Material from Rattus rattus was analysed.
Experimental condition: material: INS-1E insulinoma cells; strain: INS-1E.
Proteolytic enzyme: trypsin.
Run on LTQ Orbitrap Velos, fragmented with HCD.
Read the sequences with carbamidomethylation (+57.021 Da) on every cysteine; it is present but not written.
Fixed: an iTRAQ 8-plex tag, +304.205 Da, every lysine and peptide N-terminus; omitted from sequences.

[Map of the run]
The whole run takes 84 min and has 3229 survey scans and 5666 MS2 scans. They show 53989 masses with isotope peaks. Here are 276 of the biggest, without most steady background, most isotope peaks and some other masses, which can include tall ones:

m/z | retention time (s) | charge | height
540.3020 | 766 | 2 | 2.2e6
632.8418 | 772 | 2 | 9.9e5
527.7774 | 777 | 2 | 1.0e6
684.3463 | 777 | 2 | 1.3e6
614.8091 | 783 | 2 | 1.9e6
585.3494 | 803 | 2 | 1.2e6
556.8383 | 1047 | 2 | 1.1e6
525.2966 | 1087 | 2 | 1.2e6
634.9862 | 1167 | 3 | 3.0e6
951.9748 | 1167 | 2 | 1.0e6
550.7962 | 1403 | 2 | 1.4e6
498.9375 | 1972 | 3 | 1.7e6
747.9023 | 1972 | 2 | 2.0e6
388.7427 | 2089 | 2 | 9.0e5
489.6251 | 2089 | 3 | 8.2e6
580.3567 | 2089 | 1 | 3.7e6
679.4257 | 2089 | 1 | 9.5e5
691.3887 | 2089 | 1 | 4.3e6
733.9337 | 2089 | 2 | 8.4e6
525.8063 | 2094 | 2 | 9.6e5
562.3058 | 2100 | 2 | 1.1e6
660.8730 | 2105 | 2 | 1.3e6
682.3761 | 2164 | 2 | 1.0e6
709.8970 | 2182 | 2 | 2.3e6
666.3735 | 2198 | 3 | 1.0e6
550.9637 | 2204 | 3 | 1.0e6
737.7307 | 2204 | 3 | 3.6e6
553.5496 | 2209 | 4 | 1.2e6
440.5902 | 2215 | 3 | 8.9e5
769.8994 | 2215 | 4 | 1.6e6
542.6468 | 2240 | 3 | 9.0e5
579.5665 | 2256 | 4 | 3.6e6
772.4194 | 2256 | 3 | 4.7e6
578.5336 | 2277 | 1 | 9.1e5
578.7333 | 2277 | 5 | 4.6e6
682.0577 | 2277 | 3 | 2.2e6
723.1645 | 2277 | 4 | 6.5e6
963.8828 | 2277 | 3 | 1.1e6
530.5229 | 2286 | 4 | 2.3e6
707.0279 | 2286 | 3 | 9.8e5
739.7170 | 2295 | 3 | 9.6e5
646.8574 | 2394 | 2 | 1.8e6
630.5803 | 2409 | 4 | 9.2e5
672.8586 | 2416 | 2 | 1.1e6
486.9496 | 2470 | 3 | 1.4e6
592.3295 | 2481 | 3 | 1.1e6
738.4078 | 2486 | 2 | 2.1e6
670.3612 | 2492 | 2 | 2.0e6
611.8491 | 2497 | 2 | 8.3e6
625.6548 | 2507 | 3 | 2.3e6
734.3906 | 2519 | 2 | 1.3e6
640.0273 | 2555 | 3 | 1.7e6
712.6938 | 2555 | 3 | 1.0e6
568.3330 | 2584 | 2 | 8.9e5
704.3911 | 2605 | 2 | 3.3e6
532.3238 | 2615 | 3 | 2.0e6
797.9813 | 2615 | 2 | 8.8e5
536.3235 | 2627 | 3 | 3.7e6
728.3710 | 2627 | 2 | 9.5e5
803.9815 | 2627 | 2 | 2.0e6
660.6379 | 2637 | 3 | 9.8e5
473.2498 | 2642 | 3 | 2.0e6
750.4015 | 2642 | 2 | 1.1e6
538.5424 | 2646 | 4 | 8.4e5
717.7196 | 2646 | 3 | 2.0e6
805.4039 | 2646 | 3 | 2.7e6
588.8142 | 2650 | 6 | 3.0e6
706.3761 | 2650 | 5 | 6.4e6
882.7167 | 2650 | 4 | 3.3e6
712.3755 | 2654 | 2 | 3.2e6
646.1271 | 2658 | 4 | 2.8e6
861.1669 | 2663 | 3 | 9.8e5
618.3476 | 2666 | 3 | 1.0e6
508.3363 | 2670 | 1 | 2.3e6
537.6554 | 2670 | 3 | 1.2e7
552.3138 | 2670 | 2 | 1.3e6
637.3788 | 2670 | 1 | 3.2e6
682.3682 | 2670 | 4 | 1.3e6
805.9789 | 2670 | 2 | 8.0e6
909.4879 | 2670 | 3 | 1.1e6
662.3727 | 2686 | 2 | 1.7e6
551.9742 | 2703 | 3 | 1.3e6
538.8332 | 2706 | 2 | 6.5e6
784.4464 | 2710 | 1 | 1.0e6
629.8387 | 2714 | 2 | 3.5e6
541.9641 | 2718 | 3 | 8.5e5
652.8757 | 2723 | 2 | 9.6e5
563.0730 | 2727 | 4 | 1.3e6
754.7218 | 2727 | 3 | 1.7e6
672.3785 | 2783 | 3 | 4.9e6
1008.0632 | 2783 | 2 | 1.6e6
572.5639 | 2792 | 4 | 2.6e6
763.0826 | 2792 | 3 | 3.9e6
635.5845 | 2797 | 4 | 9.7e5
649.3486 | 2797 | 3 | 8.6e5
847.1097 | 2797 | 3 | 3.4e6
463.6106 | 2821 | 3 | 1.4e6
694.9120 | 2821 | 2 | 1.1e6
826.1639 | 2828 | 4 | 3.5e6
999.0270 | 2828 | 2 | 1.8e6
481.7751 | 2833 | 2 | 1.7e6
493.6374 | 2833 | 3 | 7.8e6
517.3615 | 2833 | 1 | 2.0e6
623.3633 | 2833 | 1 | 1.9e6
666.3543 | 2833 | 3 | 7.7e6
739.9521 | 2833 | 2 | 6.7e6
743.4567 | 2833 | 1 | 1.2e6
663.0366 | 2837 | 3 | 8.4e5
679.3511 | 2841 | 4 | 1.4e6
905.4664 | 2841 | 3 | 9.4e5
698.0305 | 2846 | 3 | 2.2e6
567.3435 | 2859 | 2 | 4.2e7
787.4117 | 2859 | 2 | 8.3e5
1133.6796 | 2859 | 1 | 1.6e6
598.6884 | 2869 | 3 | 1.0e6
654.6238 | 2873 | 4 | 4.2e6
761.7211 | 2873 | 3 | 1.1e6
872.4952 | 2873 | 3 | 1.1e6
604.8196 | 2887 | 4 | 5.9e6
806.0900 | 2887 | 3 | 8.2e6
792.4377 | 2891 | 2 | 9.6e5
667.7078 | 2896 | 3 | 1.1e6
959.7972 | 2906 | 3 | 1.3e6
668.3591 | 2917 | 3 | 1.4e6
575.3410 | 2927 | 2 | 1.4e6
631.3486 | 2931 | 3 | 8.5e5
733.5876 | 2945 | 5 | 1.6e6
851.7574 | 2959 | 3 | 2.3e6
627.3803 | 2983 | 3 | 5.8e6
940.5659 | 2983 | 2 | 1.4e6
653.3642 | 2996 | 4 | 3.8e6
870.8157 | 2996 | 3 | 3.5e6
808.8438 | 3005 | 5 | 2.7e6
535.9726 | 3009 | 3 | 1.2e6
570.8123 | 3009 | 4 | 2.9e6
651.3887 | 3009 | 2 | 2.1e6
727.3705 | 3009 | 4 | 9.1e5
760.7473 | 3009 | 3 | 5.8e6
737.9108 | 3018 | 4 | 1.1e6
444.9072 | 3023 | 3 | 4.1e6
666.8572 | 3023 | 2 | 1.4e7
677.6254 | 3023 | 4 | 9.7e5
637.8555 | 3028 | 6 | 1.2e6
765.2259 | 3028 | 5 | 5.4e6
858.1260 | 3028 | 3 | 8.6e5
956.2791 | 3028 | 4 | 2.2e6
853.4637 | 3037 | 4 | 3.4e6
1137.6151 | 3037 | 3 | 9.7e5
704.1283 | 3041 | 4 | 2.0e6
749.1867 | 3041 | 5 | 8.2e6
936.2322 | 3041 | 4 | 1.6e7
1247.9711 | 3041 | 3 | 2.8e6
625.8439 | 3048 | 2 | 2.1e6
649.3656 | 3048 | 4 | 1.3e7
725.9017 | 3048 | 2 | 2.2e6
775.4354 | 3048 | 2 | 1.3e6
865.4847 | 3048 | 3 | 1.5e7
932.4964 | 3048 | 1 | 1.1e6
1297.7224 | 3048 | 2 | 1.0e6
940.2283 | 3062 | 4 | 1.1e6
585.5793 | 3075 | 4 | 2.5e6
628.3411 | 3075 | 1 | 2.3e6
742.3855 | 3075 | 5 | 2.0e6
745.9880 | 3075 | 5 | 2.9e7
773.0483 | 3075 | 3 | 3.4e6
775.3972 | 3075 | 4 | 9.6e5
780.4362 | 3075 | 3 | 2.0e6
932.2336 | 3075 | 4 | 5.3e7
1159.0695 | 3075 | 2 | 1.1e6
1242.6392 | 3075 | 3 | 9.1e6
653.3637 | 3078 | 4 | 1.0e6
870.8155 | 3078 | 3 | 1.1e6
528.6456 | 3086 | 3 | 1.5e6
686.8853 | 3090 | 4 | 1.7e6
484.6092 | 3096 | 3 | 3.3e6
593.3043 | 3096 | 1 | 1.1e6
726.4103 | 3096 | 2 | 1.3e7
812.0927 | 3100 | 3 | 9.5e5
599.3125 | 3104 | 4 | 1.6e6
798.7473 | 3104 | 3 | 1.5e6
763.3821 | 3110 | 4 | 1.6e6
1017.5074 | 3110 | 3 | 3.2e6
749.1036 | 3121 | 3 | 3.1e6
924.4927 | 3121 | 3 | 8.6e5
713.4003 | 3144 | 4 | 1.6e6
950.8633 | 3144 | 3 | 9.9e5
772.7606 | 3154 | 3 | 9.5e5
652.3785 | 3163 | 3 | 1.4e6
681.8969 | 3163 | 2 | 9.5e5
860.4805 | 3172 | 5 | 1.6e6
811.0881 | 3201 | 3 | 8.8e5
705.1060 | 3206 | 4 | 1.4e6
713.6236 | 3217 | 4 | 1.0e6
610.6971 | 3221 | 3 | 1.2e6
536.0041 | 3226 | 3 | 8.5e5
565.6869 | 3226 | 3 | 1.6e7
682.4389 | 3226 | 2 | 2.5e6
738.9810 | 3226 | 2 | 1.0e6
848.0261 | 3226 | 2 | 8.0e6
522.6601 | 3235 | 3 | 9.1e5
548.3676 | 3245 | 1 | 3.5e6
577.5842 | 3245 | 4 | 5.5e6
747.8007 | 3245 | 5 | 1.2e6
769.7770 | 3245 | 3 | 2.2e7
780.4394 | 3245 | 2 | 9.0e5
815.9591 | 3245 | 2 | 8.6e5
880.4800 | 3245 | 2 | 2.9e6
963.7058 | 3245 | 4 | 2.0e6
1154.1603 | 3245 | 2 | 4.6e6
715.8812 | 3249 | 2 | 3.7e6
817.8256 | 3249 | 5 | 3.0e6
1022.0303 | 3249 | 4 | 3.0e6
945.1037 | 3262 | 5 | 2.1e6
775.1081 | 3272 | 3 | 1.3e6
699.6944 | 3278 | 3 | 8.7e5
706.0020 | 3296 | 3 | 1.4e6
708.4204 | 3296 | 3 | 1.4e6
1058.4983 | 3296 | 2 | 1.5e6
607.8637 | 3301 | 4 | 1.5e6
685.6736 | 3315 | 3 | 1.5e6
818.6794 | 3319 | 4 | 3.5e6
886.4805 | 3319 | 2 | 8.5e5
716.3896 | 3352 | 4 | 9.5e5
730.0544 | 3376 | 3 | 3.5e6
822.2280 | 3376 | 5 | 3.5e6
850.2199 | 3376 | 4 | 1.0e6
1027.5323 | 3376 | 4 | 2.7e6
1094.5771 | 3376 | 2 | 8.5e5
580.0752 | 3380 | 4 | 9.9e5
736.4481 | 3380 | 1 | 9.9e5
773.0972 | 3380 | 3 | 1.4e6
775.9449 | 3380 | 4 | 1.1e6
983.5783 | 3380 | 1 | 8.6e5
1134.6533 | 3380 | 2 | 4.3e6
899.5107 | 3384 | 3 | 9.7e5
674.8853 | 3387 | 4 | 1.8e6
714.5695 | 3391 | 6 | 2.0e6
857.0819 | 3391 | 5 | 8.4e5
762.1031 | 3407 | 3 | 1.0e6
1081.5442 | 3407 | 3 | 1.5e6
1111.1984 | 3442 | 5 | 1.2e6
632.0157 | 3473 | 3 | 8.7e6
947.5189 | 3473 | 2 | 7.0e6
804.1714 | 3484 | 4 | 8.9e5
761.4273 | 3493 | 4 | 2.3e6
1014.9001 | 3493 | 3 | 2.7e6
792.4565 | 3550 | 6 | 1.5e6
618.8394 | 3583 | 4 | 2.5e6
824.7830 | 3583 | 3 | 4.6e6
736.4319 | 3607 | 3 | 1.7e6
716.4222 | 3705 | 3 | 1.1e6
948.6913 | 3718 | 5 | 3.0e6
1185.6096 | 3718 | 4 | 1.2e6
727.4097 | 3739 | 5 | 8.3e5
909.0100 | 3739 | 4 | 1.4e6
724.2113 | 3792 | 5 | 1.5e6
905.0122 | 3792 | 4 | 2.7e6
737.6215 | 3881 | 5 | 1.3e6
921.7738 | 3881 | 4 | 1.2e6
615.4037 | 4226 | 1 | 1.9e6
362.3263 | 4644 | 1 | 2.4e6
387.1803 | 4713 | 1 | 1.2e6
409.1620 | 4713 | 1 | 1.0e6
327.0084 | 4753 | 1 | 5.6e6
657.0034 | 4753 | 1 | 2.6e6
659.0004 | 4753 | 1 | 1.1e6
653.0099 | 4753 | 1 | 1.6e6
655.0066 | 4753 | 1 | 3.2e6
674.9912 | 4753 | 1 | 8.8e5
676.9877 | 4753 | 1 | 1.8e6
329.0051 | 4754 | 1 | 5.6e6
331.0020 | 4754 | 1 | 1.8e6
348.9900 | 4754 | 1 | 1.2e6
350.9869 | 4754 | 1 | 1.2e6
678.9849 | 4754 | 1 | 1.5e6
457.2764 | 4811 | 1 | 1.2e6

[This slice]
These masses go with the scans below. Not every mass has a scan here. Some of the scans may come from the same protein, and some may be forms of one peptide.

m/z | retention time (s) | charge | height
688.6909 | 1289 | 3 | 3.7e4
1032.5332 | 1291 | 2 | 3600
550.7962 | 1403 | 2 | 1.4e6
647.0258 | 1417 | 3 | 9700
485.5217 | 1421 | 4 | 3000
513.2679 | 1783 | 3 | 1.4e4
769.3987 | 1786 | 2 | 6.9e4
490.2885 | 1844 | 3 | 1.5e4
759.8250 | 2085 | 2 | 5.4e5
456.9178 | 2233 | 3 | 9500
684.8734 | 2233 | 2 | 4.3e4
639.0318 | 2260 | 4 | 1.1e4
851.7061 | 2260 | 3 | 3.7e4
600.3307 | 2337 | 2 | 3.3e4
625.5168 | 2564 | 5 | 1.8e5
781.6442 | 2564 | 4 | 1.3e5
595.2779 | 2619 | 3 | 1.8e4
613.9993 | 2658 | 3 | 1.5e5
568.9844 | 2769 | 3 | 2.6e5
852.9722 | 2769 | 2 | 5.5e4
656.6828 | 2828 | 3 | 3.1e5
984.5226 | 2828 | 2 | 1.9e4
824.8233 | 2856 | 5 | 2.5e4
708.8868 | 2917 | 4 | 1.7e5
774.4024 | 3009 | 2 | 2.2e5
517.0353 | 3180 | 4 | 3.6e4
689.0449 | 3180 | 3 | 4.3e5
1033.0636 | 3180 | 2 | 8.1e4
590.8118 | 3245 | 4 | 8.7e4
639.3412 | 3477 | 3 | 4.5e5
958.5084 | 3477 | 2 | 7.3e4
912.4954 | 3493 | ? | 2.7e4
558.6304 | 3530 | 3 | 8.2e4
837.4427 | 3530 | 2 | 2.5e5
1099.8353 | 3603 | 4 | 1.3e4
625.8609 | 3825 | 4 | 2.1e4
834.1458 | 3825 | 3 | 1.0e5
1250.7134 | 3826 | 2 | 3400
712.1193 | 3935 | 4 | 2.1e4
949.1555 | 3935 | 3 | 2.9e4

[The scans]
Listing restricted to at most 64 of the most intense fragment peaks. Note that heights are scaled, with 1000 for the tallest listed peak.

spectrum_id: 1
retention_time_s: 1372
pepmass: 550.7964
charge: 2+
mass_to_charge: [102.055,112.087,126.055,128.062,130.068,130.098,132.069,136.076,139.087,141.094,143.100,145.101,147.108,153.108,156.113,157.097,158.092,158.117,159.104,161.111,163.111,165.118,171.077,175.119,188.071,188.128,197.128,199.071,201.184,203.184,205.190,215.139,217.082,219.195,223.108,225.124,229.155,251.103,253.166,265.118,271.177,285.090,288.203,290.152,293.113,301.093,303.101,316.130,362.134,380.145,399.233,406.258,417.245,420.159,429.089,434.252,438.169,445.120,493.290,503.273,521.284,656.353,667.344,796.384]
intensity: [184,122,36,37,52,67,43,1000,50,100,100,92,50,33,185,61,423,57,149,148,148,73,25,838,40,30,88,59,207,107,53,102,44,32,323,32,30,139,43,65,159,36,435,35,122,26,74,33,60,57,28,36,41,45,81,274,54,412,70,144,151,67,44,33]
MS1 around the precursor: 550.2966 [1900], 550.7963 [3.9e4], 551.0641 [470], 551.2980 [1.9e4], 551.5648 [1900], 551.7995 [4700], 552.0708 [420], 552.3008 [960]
Interpreted peaks: -
Peptide: unassigned

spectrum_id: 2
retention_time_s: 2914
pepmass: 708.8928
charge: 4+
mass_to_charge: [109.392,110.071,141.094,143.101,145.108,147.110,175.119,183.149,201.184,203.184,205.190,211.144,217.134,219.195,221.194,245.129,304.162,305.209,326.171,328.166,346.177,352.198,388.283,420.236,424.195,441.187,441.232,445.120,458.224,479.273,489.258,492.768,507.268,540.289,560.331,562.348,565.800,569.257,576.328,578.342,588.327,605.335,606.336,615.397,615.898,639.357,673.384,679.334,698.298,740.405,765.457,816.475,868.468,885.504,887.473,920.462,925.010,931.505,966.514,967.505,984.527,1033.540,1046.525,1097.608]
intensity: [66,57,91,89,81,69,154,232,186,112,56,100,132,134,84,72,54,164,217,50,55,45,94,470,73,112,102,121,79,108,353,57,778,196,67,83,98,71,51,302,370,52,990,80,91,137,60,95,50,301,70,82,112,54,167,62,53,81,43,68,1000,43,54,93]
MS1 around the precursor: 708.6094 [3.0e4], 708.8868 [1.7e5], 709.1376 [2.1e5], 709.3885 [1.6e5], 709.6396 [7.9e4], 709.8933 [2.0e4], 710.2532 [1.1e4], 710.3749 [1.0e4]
Interpreted peaks: y1 +R (175.119), y2 +E (304.162), y4 +VH (540.289), y5 +V (639.357), y6 +T (740.405), y7 +F (887.473), y8 +P (984.527), y8++ (492.768), y9 +L (1097.608), y10++ +K (765.457), b1 +D (420.236), b2 +S (507.268), b3 +V (606.336), b5 +PL (816.475), b6 +D (931.505), b7 +D (1046.525), b10++ +QEK (868.468), b11++ +L (925.010), y3-NH3 (424.195), y8-H2O (966.514), y8-NH3 (967.505), y12-NH3++ (885.504), b2-H2O (489.258), b3-H2O (588.327), a2 (479.273), a3 (578.342), int(PL-CO) (183.149), int(PL) (211.144), int(PF-CO) (217.134), int(PF) (245.129), int(PLD) (326.171), int(PFT-H2O) (328.166), int(PFT) (346.177), int(EK) (562.348), int(PLDDQ) (569.257), int(PLDDQE) (698.298), Imm-H (110.071), whole tag (305.209)
Peptide: DSVPLDDQEKLPFTVVHER, 0.90

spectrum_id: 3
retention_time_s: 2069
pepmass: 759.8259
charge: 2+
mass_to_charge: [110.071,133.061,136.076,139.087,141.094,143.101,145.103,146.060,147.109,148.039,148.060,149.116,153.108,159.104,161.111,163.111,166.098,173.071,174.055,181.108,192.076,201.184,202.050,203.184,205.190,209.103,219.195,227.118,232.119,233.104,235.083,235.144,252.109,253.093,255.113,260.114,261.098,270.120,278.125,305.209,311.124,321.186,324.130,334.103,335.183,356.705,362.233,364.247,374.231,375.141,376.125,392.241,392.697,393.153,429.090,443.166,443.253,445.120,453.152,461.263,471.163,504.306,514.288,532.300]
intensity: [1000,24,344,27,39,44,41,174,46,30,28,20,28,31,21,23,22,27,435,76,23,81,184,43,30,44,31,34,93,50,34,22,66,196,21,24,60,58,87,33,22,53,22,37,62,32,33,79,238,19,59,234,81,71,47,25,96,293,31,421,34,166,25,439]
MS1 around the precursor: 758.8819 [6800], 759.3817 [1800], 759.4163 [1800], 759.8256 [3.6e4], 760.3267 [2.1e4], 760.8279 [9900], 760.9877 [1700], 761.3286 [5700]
Interpreted peaks: -
Peptide: none found

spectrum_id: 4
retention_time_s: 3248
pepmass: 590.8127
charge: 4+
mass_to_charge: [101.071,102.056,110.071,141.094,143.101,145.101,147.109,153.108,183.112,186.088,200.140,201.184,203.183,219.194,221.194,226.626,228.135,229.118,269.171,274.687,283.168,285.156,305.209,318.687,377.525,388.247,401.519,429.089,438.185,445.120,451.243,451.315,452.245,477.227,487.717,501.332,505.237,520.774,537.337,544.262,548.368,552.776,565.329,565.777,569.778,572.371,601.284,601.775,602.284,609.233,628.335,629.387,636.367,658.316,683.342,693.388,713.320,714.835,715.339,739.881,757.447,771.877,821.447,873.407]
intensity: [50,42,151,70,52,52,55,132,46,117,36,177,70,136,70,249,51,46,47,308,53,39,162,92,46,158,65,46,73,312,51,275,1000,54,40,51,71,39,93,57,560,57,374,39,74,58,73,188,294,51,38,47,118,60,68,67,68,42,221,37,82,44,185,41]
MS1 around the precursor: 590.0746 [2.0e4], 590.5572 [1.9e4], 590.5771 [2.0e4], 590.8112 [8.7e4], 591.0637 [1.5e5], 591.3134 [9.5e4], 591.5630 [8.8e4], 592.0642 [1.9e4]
Interpreted peaks: -
Peptide: no confident match

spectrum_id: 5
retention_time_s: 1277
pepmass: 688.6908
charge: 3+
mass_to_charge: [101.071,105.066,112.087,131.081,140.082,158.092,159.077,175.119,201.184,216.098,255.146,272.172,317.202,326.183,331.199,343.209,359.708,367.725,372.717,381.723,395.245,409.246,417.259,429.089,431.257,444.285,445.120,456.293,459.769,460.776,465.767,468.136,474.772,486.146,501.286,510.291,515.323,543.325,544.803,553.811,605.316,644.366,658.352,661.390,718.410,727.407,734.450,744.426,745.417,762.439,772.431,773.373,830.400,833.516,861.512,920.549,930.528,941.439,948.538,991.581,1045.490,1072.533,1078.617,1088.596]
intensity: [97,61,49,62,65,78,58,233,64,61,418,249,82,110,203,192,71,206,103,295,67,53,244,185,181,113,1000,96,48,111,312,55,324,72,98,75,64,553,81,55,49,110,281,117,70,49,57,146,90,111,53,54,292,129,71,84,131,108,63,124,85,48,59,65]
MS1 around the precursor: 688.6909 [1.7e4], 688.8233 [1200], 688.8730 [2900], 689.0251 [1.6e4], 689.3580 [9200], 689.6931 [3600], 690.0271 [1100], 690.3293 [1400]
Interpreted peaks: y1 +R (175.119), y2 +P (272.172), y3 +A (343.209), y4 +I (456.293), y5 +S (543.325), y6 +D (658.352), y7 +D (773.373), y8 +G (830.400), y10 +SQ (1045.490), b3 +RAE (661.390), b3++ (331.199), b4 +T (762.439), b4++ (381.723), b5 +V (861.512), b5++ (431.257), b6 +S (948.538), b6++ (474.772), b7++ +A (510.291), b8++ +S (553.811), y1-NH3 (158.092), y2-NH3 (255.146), y3-NH3 (326.183), y9-NH3 (941.439), b2-NH3 (515.323), b3-NH3 (644.366), b4-H2O (744.426), b4-NH3 (745.417), b4-H2O++ (372.717), b6-H2O (930.528), b6-H2O++ (465.767), b7-H2O++ (501.286), b8-H2O (1088.596), b8-H2O++ (544.803), a4 (734.450), a5 (833.516), a6 (920.549), int(SA-CO) (131.081), int(SA) (159.077), int(SQ) (216.098), Imm-Q (101.071), Imm-R-NH3 (112.087)
Peptide: RAETVSASQGDDSIAPR, 0.99

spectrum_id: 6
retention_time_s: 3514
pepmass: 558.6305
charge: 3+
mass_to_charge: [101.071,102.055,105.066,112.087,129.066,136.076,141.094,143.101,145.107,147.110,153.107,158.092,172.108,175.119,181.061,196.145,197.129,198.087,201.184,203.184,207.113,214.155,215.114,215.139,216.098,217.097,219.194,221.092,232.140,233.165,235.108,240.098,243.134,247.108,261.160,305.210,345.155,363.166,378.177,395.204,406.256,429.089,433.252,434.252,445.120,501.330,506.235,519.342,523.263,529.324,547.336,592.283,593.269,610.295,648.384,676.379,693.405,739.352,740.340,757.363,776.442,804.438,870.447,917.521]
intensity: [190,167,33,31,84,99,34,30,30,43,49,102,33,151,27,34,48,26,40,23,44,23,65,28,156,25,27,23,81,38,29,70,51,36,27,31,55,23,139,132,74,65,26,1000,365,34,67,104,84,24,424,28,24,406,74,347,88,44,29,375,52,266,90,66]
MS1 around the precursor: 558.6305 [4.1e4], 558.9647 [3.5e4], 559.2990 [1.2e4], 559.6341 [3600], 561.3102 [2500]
Interpreted peaks: y1 +R (175.119), y2 +G (232.140), y3 +Y (395.204), y4 +Q (523.263), y5 +S (610.295), y6 +F (757.363), y7 +L (870.447), b1 +E (434.252), b2 +L (547.336), b3 +E (676.379), b4 +Q (804.438), b5 +L (917.521), y1-NH3 (158.092), y2-NH3 (215.114), y3-NH3 (378.177), y4-NH3 (506.235), y5-H2O (592.283), y5-NH3 (593.269), y6-H2O (739.352), y6-NH3 (740.340), b2-H2O (529.324), a1 (406.256), a2 (519.342), a3 (648.384), a4 (776.442), int(SQ-H2O) (198.087), int(FS-CO) (207.113), int(LE-CO) (215.139), int(SQ) (216.098), int(FS-H2O) (217.097), int(YG) (221.092), int(LF-CO) (233.165), int(FS) (235.108), int(LE) (243.134), int(LF) (261.160), int(FSQ-H2O) (345.155), int(FSQ) (363.166), Imm-Q (101.071), Imm-E (102.055), Imm-R-NH3 (112.087), Imm-Y (136.076), whole tag (305.210)
Peptide: ELEQLFSQYGR, 0.99

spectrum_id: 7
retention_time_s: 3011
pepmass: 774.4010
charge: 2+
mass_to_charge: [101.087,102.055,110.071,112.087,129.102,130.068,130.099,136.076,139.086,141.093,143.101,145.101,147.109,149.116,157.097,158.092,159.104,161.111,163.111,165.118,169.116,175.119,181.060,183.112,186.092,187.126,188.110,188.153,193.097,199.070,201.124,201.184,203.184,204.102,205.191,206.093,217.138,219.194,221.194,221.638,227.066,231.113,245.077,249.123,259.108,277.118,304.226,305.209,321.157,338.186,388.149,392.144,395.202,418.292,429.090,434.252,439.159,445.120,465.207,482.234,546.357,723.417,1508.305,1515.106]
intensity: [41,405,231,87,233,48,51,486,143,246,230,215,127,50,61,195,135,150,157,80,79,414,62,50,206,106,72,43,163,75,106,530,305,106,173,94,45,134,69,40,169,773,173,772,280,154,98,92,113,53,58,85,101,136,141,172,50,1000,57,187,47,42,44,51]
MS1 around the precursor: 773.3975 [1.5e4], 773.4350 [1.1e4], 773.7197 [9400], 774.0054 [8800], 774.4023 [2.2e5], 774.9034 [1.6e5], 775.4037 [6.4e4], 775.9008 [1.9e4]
Interpreted peaks: -
Peptide: no confident match

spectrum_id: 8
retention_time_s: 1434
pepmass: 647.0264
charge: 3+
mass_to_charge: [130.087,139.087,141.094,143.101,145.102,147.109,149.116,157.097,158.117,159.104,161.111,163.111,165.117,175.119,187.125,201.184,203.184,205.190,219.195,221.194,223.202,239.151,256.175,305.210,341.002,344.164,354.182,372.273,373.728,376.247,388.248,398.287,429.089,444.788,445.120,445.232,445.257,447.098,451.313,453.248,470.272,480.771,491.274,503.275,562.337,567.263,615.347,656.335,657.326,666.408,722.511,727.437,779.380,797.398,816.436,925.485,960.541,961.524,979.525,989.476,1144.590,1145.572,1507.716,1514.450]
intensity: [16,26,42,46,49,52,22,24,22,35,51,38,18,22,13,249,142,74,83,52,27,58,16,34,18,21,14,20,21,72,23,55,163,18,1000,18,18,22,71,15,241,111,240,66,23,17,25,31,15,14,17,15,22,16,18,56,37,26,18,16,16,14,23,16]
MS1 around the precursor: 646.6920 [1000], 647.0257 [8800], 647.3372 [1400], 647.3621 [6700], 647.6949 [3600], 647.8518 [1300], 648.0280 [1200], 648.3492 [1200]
Interpreted peaks: y1 +K (451.313), y3 +SQ (666.408), y6 +PSE (979.525), b1 +A (376.247), b2 +D (491.274), b4++ +VR (373.728), b6 +VD (960.541), b6++ (480.771), b8 +PS (1144.590), y6-H2O (961.524), a3 (562.337), whole tag (305.210)
Peptide: ADVRVDPSESQK, 0.99

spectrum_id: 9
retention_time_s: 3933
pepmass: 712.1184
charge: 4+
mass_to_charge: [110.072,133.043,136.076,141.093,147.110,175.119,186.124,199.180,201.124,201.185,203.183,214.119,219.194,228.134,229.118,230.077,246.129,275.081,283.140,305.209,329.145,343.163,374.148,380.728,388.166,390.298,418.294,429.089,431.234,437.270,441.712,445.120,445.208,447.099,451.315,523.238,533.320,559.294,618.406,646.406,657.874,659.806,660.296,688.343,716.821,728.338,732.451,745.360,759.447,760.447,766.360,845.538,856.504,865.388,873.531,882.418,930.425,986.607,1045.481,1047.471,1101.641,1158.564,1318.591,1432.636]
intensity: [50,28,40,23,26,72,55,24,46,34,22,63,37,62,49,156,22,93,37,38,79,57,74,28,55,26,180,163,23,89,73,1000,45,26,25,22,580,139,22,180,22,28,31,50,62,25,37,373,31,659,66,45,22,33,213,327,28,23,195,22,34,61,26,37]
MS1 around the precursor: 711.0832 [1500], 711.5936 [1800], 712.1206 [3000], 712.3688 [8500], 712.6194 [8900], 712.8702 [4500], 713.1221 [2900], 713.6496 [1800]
Interpreted peaks: y1 +R (175.119), y3 +QQ (431.234), y5 +GA (559.294), y6 +E (688.343), y7 +G (745.360), y8 +H (882.418), y8++ (441.712), y9 +Y (1045.481), y9++ (523.238), y10 +L (1158.564), y11 +C (1318.591), y11++ (659.806), y12 +N (1432.636), y12++ (716.821), y13++ +V (766.360), y16++ +DNV (930.425), b1 +L (418.294), b2 +D (533.320), b3 +I (646.406), b4 +N (760.447), b5 +L (873.531), b6 +L (986.607), b7 +D (1101.641), y7-NH3 (728.338), y8-NH3 (865.388), b5-NH3 (856.504), a1 (390.298), a3 (618.406), a4 (732.451), a5 (845.538), int(NV-CO) (186.124), int(DI-CO) (201.124), int(NV) (214.119), int(IN) (228.134), int(DI) (229.118), int(DN) (230.077), int(NC) (275.081), int(DNV) (329.145), int(DIN) (343.163), int(VNC) (374.148), int(NCL) (388.166), Imm-H (110.072), Imm-C(cam) (133.043), Imm-Y (136.076), whole tag (305.209)
Peptide: LDINLLDNVVNCLYHGEGAQQR, 0.99

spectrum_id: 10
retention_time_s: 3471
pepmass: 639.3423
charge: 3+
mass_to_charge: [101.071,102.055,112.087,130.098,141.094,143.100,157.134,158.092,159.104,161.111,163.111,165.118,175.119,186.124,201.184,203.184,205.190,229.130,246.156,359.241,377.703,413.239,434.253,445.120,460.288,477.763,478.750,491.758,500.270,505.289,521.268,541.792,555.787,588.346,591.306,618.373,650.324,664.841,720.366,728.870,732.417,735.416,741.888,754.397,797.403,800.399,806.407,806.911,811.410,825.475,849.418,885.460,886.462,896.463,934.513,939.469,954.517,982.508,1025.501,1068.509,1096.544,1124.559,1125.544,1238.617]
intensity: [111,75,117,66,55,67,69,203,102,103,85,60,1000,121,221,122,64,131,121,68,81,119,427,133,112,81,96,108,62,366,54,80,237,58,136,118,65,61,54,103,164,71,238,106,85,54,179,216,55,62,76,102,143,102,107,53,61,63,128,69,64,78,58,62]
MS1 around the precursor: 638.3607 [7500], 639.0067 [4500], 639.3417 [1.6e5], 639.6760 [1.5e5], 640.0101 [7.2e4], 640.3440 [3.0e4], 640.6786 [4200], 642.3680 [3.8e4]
Interpreted peaks: y1 +R (175.119), y2 +A (246.156), y3 +I (359.241), y4 +T (460.288), y5 +Q (588.346), y6 +F (735.416), y8 +QA (934.513), y13++ (741.888), b1 +E (434.253), b2 +A (505.289), b3 +I (618.373), b4 +N (732.417), b6 +VE(na) (982.508), y1-NH3 (158.092), y2-NH3 (229.130), y9-NH3 (1068.509), a6 (954.517), Imm-Q (101.071), Imm-E (102.055), Imm-R-NH3 (112.087)
Peptide: EAINVEQAFQTIAR with a sodium ion in place of a proton (+21.982 Da); the site is not settled, 0.90

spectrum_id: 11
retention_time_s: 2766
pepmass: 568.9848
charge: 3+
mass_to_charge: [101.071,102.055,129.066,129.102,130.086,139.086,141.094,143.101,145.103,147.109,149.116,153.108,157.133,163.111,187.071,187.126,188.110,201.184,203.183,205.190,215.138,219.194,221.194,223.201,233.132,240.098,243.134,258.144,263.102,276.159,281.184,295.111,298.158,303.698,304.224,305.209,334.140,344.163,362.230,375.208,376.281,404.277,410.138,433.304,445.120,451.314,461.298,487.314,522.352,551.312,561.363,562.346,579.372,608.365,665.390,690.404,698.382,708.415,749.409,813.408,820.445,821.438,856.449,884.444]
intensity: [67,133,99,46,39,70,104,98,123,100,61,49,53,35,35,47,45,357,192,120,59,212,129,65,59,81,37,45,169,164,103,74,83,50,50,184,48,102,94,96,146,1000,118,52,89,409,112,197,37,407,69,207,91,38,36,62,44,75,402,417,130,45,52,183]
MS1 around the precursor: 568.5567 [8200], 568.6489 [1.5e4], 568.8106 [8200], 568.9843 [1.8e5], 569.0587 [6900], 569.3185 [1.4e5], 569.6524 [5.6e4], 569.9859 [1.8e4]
Interpreted peaks: y1 +K (451.314), y2 +Q (579.372), y3 +E (708.415), b1 +V (404.277), b2 +M(ox) (551.312), b3 +F (698.382), b4 +D (813.408), b5 +A (884.444), y1-H2O (433.304), y2-H2O (561.363), y2-NH3 (562.346), y3-H2O (690.404), b2-CH4SO (487.314), b4-CH4SO (749.409), b5-CH4SO (820.445), a1 (376.281), a5 (856.449), int(FDA) (334.140), int(M(ox)FD) (410.138), Imm-Q (101.071), Imm-E (102.055), whole tag (305.209), b5-CH4SO M+1 (821.438)
Peptide: VM(ox)FDALEQK, 0.99

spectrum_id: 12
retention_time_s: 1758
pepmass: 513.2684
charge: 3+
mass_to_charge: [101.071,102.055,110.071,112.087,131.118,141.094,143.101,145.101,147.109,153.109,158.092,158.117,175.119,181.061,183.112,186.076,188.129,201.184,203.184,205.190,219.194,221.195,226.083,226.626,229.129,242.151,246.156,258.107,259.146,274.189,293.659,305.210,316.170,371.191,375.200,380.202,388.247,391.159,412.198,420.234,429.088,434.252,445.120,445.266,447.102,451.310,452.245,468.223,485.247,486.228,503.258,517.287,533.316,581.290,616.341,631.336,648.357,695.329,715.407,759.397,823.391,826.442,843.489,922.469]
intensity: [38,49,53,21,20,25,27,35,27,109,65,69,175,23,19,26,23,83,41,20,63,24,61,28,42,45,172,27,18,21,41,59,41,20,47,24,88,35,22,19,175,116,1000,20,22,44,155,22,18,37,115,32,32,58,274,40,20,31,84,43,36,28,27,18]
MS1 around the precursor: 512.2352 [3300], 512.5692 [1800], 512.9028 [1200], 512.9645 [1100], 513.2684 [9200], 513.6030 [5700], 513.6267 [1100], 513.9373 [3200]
Interpreted peaks: y1 +R (175.119), y2 +A (246.156), y3 +E (375.200), y4 +Q (503.258), y5 +L (616.341), y6 +V (715.407), b1 +M(ox) (452.245), b2 +E (581.290), b3 +N (695.329), b4 +Q (823.391), b5 +V (922.469), y1-NH3 (158.092), y2-NH3 (229.129), y4-H2O (485.247), y4-NH3 (486.228), y7-NH3 (826.442), b2-CH4SO (517.287), b3-CH4SO (631.336), b4-CH4SO (759.397), int(LQE) (371.191), Imm-Q (101.071), Imm-E (102.055), Imm-R-NH3 (112.087), whole tag (305.210)
Peptide: M(ox)ENQVLQEAR, 0.99

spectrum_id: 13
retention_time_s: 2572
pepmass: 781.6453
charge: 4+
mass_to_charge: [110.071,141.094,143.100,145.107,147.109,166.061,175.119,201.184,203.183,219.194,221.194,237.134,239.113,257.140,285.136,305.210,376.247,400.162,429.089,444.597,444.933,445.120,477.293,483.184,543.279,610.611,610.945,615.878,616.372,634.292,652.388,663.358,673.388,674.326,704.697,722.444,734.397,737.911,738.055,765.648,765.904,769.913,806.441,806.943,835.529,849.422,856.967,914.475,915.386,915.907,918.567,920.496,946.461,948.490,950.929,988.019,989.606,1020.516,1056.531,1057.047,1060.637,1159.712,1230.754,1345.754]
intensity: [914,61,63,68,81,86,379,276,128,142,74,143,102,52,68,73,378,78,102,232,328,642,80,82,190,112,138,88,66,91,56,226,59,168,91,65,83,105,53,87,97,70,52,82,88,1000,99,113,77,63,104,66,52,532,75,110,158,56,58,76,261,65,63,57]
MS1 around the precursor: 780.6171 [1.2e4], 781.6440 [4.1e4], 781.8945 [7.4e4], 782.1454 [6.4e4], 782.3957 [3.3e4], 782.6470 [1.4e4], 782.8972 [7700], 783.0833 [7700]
Interpreted peaks: y1 +R (175.119), y3 +KD (722.444), y4 +L (835.529), y11++ (769.913), b1 +A (376.247), b2 +T (477.293), b4 +GE (663.358), b5 +A (734.397), b6 +D (849.422), b7 +V (948.490), b8++ +H (543.279), b10++ +FD (674.326), b14+++ (610.611), b15++ +A (950.929), b15+++ (634.292), y5-CH4SO (918.567), y6-CH4SO (989.606), y7-CH4SO (1060.637), y8-CH4SO (1159.712), y9-CH4SO (1230.754), y10-CH4SO (1345.754), y11-CH4SO++ (737.911), a7 (920.496), p-CH4SO++++ (765.648), int(VH) (237.134), int(TH) (239.113), int(HF-CO) (257.140), int(HF) (285.136), int(HFD) (400.162), int(DTHE) (483.184), Imm-H (110.071), whole tag (305.210), b14+++ M+1 (610.945), p-CH4SO++++ M+1 (765.904)
Peptide: ATGEADVHFDTHEDAVAAM(ox)LKDR, 0.99

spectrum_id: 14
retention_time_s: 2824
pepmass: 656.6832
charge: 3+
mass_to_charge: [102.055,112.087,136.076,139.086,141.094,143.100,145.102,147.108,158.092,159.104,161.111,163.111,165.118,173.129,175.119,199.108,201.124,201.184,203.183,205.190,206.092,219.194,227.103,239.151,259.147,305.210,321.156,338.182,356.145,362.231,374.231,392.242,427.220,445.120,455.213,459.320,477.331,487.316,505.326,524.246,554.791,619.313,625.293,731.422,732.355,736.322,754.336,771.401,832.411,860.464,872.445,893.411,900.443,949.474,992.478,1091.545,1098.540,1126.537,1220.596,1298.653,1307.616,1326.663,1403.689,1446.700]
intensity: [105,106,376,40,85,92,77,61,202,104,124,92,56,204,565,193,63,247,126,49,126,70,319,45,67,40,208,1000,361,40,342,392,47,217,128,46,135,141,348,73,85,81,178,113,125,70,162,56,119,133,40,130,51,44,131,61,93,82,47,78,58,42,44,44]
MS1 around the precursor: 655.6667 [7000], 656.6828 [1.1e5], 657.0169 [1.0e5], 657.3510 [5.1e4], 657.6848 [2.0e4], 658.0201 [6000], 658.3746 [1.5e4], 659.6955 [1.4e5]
Interpreted peaks: y1 +R (175.119), y2 +Y (338.182), y4 +GE (524.246), y5 +T (625.293), y6 +E (754.336), y9++ +VVR (554.791), y10++ +E (619.313), y12++ +PE (732.355), b1 +S (392.242), b2 +L (505.326), b4 +PE (731.422), b5 +E (860.464), y1-NH3 (158.092), y2-NH3 (321.156), y6-H2O (736.322), y7-NH3 (893.411), y8-NH3 (992.478), y9-NH3 (1091.545), y10-NH3 (1220.596), y12-NH3 (1446.700), b2-H2O (487.316), a2 (477.331), int(PE-CO) (199.108), int(PE) (227.103), int(PEE) (356.145), int(PEEV) (455.213), Imm-E (102.055), Imm-R-NH3 (112.087), Imm-Y (136.076), whole tag (305.210)
Peptide: SLPEEVVRETGEYR, 0.99

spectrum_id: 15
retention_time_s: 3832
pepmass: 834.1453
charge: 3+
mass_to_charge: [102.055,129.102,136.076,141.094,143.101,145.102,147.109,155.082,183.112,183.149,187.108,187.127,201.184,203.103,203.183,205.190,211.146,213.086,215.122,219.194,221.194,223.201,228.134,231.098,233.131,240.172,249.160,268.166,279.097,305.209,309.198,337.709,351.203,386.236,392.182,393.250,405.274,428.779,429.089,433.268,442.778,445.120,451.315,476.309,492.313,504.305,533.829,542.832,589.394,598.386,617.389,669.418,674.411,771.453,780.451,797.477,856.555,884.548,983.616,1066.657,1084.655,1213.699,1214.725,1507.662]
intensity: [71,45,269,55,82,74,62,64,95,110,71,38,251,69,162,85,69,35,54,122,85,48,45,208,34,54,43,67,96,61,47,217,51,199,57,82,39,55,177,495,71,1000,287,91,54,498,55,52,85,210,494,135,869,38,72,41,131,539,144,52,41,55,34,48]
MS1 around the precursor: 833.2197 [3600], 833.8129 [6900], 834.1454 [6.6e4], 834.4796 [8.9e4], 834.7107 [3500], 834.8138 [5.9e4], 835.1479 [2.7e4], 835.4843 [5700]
Interpreted peaks: y1 +K (451.315), y2 +F (598.386), y3 +A (669.418), y4 +Q (797.477), b1 +Q (433.268), b2 +A (504.305), b3 +L (617.389), b4 +G (674.411), b5 +P (771.453), b6 +L (884.548), b7 +V (983.616), b8 +T (1084.655), b9 +E (1213.699), y4-NH3 (780.451), b8-H2O (1066.657), a1 (405.274), a2 (476.309), a3 (589.394), a6 (856.555), int(GP) (155.082), int(PL-CO) (183.149), int(TE-CO) (203.103), int(PL) (211.146), int(TE-H2O) (213.086), int(VQ) (228.134), int(TE) (231.098), int(LGP) (268.166), int(YD) (279.097), int(LYD) (392.182), Imm-E (102.055), Imm-Y (136.076), whole tag (305.209)
Peptide: QALGPLVTELYDVQAFK, 0.99

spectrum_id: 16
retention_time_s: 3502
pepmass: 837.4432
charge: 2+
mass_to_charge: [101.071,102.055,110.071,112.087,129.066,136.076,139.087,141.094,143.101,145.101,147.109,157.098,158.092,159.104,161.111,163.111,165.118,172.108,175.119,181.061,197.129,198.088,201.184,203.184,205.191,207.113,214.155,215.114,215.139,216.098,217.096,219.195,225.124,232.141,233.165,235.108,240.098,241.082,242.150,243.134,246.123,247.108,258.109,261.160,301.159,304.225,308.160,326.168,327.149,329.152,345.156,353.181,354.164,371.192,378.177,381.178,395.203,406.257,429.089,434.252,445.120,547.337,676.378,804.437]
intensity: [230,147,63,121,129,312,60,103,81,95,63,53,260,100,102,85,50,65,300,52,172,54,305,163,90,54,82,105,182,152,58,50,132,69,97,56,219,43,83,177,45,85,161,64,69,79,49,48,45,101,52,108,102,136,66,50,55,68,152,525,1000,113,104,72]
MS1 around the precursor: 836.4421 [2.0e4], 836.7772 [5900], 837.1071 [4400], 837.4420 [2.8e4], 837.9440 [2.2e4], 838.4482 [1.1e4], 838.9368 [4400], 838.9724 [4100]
Same neutral mass as scan 6, at another charge and at about the same time. Shared peaks include that scan's b1, b2, b3, b4, y1, y2 and y3.
Interpreted peaks: y1 +R (175.119), y2 +G (232.141), y3 +Y (395.203), b1 +E (434.252), b2 +L (547.337), b3 +E (676.378), b4 +Q (804.437), y1-NH3 (158.092), y2-NH3 (215.114), y3-NH3 (378.177), a1 (406.257), int(LEQ-H2O) (353.181), int(LEQ) (371.192), Imm-Q (101.071), Imm-E (102.055), Imm-R-NH3 (112.087), Imm-Y (136.076)
Peptide: ELEQLFSQYGR, 0.99

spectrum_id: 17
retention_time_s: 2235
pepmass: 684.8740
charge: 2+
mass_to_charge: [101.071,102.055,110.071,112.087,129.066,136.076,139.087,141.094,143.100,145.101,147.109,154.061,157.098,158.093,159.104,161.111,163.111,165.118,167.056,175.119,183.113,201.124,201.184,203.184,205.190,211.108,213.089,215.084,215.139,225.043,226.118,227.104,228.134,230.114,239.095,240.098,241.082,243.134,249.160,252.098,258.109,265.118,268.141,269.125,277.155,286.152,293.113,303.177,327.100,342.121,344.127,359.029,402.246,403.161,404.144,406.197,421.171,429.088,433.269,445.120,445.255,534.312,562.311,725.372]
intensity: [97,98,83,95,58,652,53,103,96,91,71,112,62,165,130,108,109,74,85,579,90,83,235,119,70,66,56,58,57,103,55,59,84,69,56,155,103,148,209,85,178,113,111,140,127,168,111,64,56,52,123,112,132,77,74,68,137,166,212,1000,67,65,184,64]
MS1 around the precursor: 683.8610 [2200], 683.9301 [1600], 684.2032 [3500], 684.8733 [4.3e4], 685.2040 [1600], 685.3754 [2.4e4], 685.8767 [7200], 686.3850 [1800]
Interpreted peaks: y1 +R (175.119), y2 +Q (303.177), y3 +V (402.246), b1 +Q (433.269), b2 +E (562.311), b3 +Y (725.372), y1-NH3 (158.093), y2-NH3 (286.152), a2 (534.312), int(EYL) (406.197), Imm-Q (101.071), Imm-E (102.055), Imm-R-NH3 (112.087), Imm-Y (136.076)
Peptide: QEYLEVQR, 0.99

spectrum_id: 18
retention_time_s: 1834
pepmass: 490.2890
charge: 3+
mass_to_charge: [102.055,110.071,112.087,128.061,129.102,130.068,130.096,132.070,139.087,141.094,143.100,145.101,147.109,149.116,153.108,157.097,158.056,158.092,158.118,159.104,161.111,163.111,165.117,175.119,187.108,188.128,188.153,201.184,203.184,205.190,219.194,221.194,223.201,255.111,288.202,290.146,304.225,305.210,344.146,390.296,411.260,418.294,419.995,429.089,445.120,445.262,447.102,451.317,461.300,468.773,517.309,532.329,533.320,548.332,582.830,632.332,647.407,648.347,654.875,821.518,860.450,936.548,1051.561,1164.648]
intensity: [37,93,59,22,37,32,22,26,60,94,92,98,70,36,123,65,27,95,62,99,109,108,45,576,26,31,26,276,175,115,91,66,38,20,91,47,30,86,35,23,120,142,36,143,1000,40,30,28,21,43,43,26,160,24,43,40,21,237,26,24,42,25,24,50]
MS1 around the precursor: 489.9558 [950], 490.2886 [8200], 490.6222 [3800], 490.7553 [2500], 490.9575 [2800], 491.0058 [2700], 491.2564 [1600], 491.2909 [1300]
Interpreted peaks: y1 +R (175.119), y2 +D (290.146), y4 +VK (821.518), y4++ (411.260), y5 +D (936.548), y5++ (468.773), y6 +D (1051.561), b1 +L (418.294), b2 +D (533.320), b3 +D (648.347), y1-NH3 (158.092), a1 (390.296), int(DVK) (647.407), Imm-R-NH3 (112.087), whole tag (305.210)
Peptide: LDDVKDR, 0.99

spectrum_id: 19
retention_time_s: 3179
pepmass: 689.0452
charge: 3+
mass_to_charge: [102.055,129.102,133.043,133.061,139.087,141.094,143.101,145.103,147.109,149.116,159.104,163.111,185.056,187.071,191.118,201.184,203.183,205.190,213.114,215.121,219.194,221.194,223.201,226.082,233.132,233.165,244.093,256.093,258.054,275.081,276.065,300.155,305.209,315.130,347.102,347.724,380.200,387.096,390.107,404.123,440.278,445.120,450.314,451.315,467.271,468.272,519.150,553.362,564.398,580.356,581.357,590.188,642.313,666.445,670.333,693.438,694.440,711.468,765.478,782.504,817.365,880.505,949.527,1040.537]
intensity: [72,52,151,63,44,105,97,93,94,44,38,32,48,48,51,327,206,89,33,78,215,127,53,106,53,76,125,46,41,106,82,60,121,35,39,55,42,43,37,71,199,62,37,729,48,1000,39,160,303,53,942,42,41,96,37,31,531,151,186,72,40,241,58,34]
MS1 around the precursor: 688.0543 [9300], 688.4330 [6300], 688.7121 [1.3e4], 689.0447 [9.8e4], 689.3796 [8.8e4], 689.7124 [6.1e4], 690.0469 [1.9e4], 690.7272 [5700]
Interpreted peaks: y1 +K (451.315), y2 +I (564.398), y3 +F (711.468), y4 +A (782.504), b1 +Y (468.272), b2 +L (581.357), b3 +L (694.440), b4 +A (765.478), b5 +D (880.505), b6 +C (1040.537), y3-NH3++ (347.724), y8-NH3++ (642.313), a1 (440.278), a2 (553.362), a3 (666.445), int(AD) (187.071), int(NE-H2O) (226.082), int(NE) (244.093), int(CN) (275.081), int(DC) (276.065), int(LAD) (300.155), int(NEA) (315.130), int(ADC) (347.102), int(DCN) (390.107), int(CNE) (404.123), int(DCNE) (519.150), Imm-E (102.055), Imm-C(cam) (133.043), whole tag (305.209)
Peptide: YLLADCNEAFIK, 0.99

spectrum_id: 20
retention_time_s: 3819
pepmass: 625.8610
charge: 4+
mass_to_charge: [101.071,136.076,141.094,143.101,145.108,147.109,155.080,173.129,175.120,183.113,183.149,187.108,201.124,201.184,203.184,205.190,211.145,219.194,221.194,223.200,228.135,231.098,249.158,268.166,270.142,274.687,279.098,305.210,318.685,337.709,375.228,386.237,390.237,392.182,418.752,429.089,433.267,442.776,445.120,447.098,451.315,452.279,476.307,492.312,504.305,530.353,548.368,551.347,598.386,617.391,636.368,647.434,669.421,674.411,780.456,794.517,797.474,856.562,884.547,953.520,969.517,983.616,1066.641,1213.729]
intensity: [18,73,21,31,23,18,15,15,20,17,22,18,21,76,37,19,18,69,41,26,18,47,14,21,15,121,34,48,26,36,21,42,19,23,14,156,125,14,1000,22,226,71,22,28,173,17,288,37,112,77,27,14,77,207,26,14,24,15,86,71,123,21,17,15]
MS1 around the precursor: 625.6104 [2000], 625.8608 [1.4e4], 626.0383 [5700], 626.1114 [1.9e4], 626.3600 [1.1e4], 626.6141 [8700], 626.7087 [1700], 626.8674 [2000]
The same neutral mass as scan 15, in a different charge state and at about the same time. Recurring here: scan 15's b3, b4, b6, b7, y1, y2, y3 and y4.
Interpreted peaks: y1 +K (451.315), y2 +F (598.386), y3 +A (669.421), y4 +Q (797.474), b1 +Q (433.267), b2 +A (504.305), b3 +L (617.391), b4 +G (674.411), b6 +PL (884.547), b7 +V (983.616), y4-NH3 (780.456), b8-H2O (1066.641), a2 (476.307), a6 (856.562), int(LGP) (268.166), int(LYD) (392.182), Imm-Q (101.071), Imm-Y (136.076), whole tag (305.210)
Peptide: QALGPLVTELYDVQAFK, 0.99

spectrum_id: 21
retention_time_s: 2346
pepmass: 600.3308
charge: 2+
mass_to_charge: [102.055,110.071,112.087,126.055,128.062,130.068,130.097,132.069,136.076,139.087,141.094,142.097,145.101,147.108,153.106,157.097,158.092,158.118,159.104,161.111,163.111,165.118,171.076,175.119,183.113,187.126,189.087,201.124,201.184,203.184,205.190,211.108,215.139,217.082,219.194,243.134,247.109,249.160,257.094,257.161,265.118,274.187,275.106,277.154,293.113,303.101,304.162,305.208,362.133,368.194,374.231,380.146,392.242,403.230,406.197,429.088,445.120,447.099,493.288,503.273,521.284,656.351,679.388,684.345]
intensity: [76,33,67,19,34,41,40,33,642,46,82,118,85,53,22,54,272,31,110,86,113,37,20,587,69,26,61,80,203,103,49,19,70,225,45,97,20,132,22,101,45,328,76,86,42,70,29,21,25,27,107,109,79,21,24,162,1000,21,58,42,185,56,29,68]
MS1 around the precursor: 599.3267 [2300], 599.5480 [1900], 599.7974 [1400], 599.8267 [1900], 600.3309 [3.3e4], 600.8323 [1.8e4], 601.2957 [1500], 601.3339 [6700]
Interpreted peaks: y1 +R (175.119), y2 +V (274.187), y3 +E (403.230), y5 +YL (679.388), b1 +S (392.242), b2 +E (521.284), b3 +Y (684.345), y1-NH3 (158.092), y2-NH3 (257.161), b2-H2O (503.273), a2 (493.288), a3 (656.351), int(EYL) (406.197), Imm-E (102.055), Imm-R-NH3 (112.087), Imm-Y (136.076), whole tag (305.208)
Peptide: SEYLEVR, 0.99

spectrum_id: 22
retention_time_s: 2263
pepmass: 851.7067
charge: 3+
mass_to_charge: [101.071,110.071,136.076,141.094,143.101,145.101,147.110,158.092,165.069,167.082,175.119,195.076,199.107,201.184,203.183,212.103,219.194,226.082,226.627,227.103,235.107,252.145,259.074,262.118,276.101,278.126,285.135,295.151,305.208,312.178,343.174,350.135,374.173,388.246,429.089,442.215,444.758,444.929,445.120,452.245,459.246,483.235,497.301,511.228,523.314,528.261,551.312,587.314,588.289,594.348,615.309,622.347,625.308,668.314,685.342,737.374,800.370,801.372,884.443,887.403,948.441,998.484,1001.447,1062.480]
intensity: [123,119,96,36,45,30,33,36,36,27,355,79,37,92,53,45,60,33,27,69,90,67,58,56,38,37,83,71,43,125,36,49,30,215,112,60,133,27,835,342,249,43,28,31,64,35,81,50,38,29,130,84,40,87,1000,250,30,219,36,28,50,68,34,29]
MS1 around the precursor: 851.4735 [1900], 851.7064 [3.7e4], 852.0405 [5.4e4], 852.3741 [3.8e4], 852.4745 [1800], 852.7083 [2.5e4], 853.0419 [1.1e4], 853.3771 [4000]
Interpreted peaks: y1 +R (175.119), y2 +H (312.178), y3 +F (459.246), y4 +E (588.289), y5 +P (685.342), y5++ (343.174), y6 +D (800.370), y7 +S (887.403), y8 +N (1001.447), b1 +M(ox) (452.245), b2 +Y (615.309), b4 +AD (801.372), b5 +F (948.441), b6 +N (1062.480), y1-NH3 (158.092), y2-NH3 (295.151), y3-NH3 (442.215), b2-CH4SO (551.312), b3-CH4SO (622.347), b4-CH4SO (737.374), b5-CH4SO (884.443), b6-CH4SO (998.484), a2 (587.314), int(PE-CO) (199.107), int(PE) (227.103), int(YA) (235.107), int(FN) (262.118), int(QM(ox)) (276.101), int(FH) (285.135), int(YAD) (350.135), int(PEF) (374.173), int(PEFH) (511.228), Imm-Q (101.071), Imm-H (110.071), Imm-Y (136.076), whole tag (305.208)
Peptide: M(ox)YADFNQM(ox)QSNSDPEFHR, 0.99

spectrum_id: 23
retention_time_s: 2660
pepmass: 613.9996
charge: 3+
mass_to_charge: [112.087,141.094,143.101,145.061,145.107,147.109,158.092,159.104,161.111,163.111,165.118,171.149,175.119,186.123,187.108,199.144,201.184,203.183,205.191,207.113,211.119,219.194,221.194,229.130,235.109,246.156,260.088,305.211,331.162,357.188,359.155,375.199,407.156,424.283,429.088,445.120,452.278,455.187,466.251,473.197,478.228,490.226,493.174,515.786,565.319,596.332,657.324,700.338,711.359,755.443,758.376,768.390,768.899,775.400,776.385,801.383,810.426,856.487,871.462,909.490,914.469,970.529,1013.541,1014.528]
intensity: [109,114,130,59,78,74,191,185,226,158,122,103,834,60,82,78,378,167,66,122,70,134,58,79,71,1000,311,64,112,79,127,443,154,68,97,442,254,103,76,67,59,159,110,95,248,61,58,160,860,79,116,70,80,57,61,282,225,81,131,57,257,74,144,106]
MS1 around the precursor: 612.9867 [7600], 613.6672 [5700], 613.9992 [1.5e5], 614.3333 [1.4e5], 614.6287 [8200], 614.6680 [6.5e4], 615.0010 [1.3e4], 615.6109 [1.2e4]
Interpreted peaks: y1 +R (175.119), y2 +A (246.156), y3 +E (375.199), y4 +D (490.226), y8++ (466.251), y9++ +V (515.786), y10++ +V (565.319), b1 +F (452.278), b3 +SG (596.332), b4 +D (711.359), b5 +V (810.426), b6 +V (909.490), y1-NH3 (158.092), y2-NH3 (229.130), y3-H2O (357.188), y4-NH3 (473.197), y6-NH3 (700.338), y7-NH3 (801.383), y8-NH3 (914.469), y9-NH3 (1013.541), a1 (424.283), int(SG) (145.061), int(VV-CO) (171.149), int(VV) (199.144), int(SGD) (260.088), int(SGDV) (359.155), Imm-R-NH3 (112.087), whole tag (305.211), y9-NH3 M+1 (1014.528)
Peptide: FSGDVVLTARDEAR, 0.99

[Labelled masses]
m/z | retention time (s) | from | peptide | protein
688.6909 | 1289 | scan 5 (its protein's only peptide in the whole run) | RAETVSASQGDDSIAPR | Ahctf1 (rests on one peptide)
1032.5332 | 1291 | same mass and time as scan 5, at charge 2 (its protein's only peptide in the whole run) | RAETVSASQGDDSIAPR | Ahctf1 (rests on one peptide)
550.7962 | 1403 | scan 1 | unassigned | -
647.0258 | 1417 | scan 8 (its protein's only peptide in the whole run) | ADVRVDPSESQK | Enpp3 (rests on one peptide)
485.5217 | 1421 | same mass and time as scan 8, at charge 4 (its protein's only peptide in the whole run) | ADVRVDPSESQK | Enpp3 (rests on one peptide)
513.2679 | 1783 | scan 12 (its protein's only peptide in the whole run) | M(ox)ENQVLQEAR | Arfgef2 (rests on one peptide)
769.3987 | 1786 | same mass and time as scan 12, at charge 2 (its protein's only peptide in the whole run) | M(ox)ENQVLQEAR | Arfgef2 (rests on one peptide)
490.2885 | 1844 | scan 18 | LDDVKDR | Pkn2
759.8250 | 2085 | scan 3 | unassigned | -
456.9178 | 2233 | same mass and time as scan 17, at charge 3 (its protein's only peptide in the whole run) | QEYLEVQR | Hgs (rests on one peptide)
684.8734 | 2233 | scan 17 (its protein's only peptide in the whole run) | QEYLEVQR | Hgs (rests on one peptide)
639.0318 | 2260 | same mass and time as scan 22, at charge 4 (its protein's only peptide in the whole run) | M(ox)YADFNQM(ox)QSNSDPEFHR | Bclaf3 (rests on one peptide)
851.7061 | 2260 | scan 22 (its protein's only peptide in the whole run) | M(ox)YADFNQM(ox)QSNSDPEFHR | Bclaf3 (rests on one peptide)
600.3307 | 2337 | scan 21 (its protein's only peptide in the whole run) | SEYLEVR | Pola1 (rests on one peptide)
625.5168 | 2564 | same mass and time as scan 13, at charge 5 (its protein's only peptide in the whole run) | ATGEADVHFDTHEDAVAAM(ox)LKDR | Grsf1 (rests on one peptide)
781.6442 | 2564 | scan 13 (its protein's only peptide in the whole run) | ATGEADVHFDTHEDAVAAM(ox)LKDR | Grsf1 (rests on one peptide)
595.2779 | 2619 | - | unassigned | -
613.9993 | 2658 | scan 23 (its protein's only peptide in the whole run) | FSGDVVLTARDEAR | Cbr3 (rests on one peptide)
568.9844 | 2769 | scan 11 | VM(ox)FDALEQK | Usp47
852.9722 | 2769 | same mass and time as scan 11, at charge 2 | VM(ox)FDALEQK | Usp47
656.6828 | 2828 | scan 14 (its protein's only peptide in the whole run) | SLPEEVVRETGEYR | Rnf40 (rests on one peptide)
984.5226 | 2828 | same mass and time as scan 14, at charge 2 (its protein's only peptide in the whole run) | SLPEEVVRETGEYR | Rnf40 (rests on one peptide)
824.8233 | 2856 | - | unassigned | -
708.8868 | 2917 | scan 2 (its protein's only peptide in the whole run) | DSVPLDDQEKLPFTVVHER | Pigs (rests on one peptide)
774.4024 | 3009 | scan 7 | unassigned | -
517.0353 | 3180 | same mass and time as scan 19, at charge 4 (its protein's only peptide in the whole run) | YLLADCNEAFIK | Rad21 (rests on one peptide)
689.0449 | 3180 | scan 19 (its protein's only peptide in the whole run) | YLLADCNEAFIK | Rad21 (rests on one peptide)
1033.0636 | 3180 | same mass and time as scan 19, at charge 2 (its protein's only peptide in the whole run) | YLLADCNEAFIK | Rad21 (rests on one peptide)
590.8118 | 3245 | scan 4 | unassigned | -
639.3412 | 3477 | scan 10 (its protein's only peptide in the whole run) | EAINVEQAFQTIAR with a sodium ion in place of a proton (+21.982 Da); the site is not settled | Rab7a (rests on one peptide)
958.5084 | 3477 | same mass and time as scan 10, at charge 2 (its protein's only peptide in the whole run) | EAINVEQAFQTIAR and a sodium ion in place of a proton (+21.982 Da), position not fixed by the fragments | Rab7a (rests on one peptide)
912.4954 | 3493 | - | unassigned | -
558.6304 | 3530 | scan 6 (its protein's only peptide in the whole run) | ELEQLFSQYGR | Elavl2 (or a close relative) (rests on one peptide)
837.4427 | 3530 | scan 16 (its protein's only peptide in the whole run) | ELEQLFSQYGR | Elavl2 (or a close relative) (rests on one peptide)
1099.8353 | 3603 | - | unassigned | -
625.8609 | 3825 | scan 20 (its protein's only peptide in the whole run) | QALGPLVTELYDVQAFK | Umps (rests on one peptide)
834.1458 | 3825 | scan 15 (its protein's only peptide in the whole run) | QALGPLVTELYDVQAFK | Umps (rests on one peptide)
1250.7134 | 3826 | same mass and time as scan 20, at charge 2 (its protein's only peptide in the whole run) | QALGPLVTELYDVQAFK | Umps (rests on one peptide)
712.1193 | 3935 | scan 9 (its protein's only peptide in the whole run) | LDINLLDNVVNCLYHGEGAQQR | Xpo1 (rests on one peptide)
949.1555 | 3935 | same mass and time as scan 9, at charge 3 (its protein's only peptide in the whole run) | LDINLLDNVVNCLYHGEGAQQR | Xpo1 (rests on one peptide)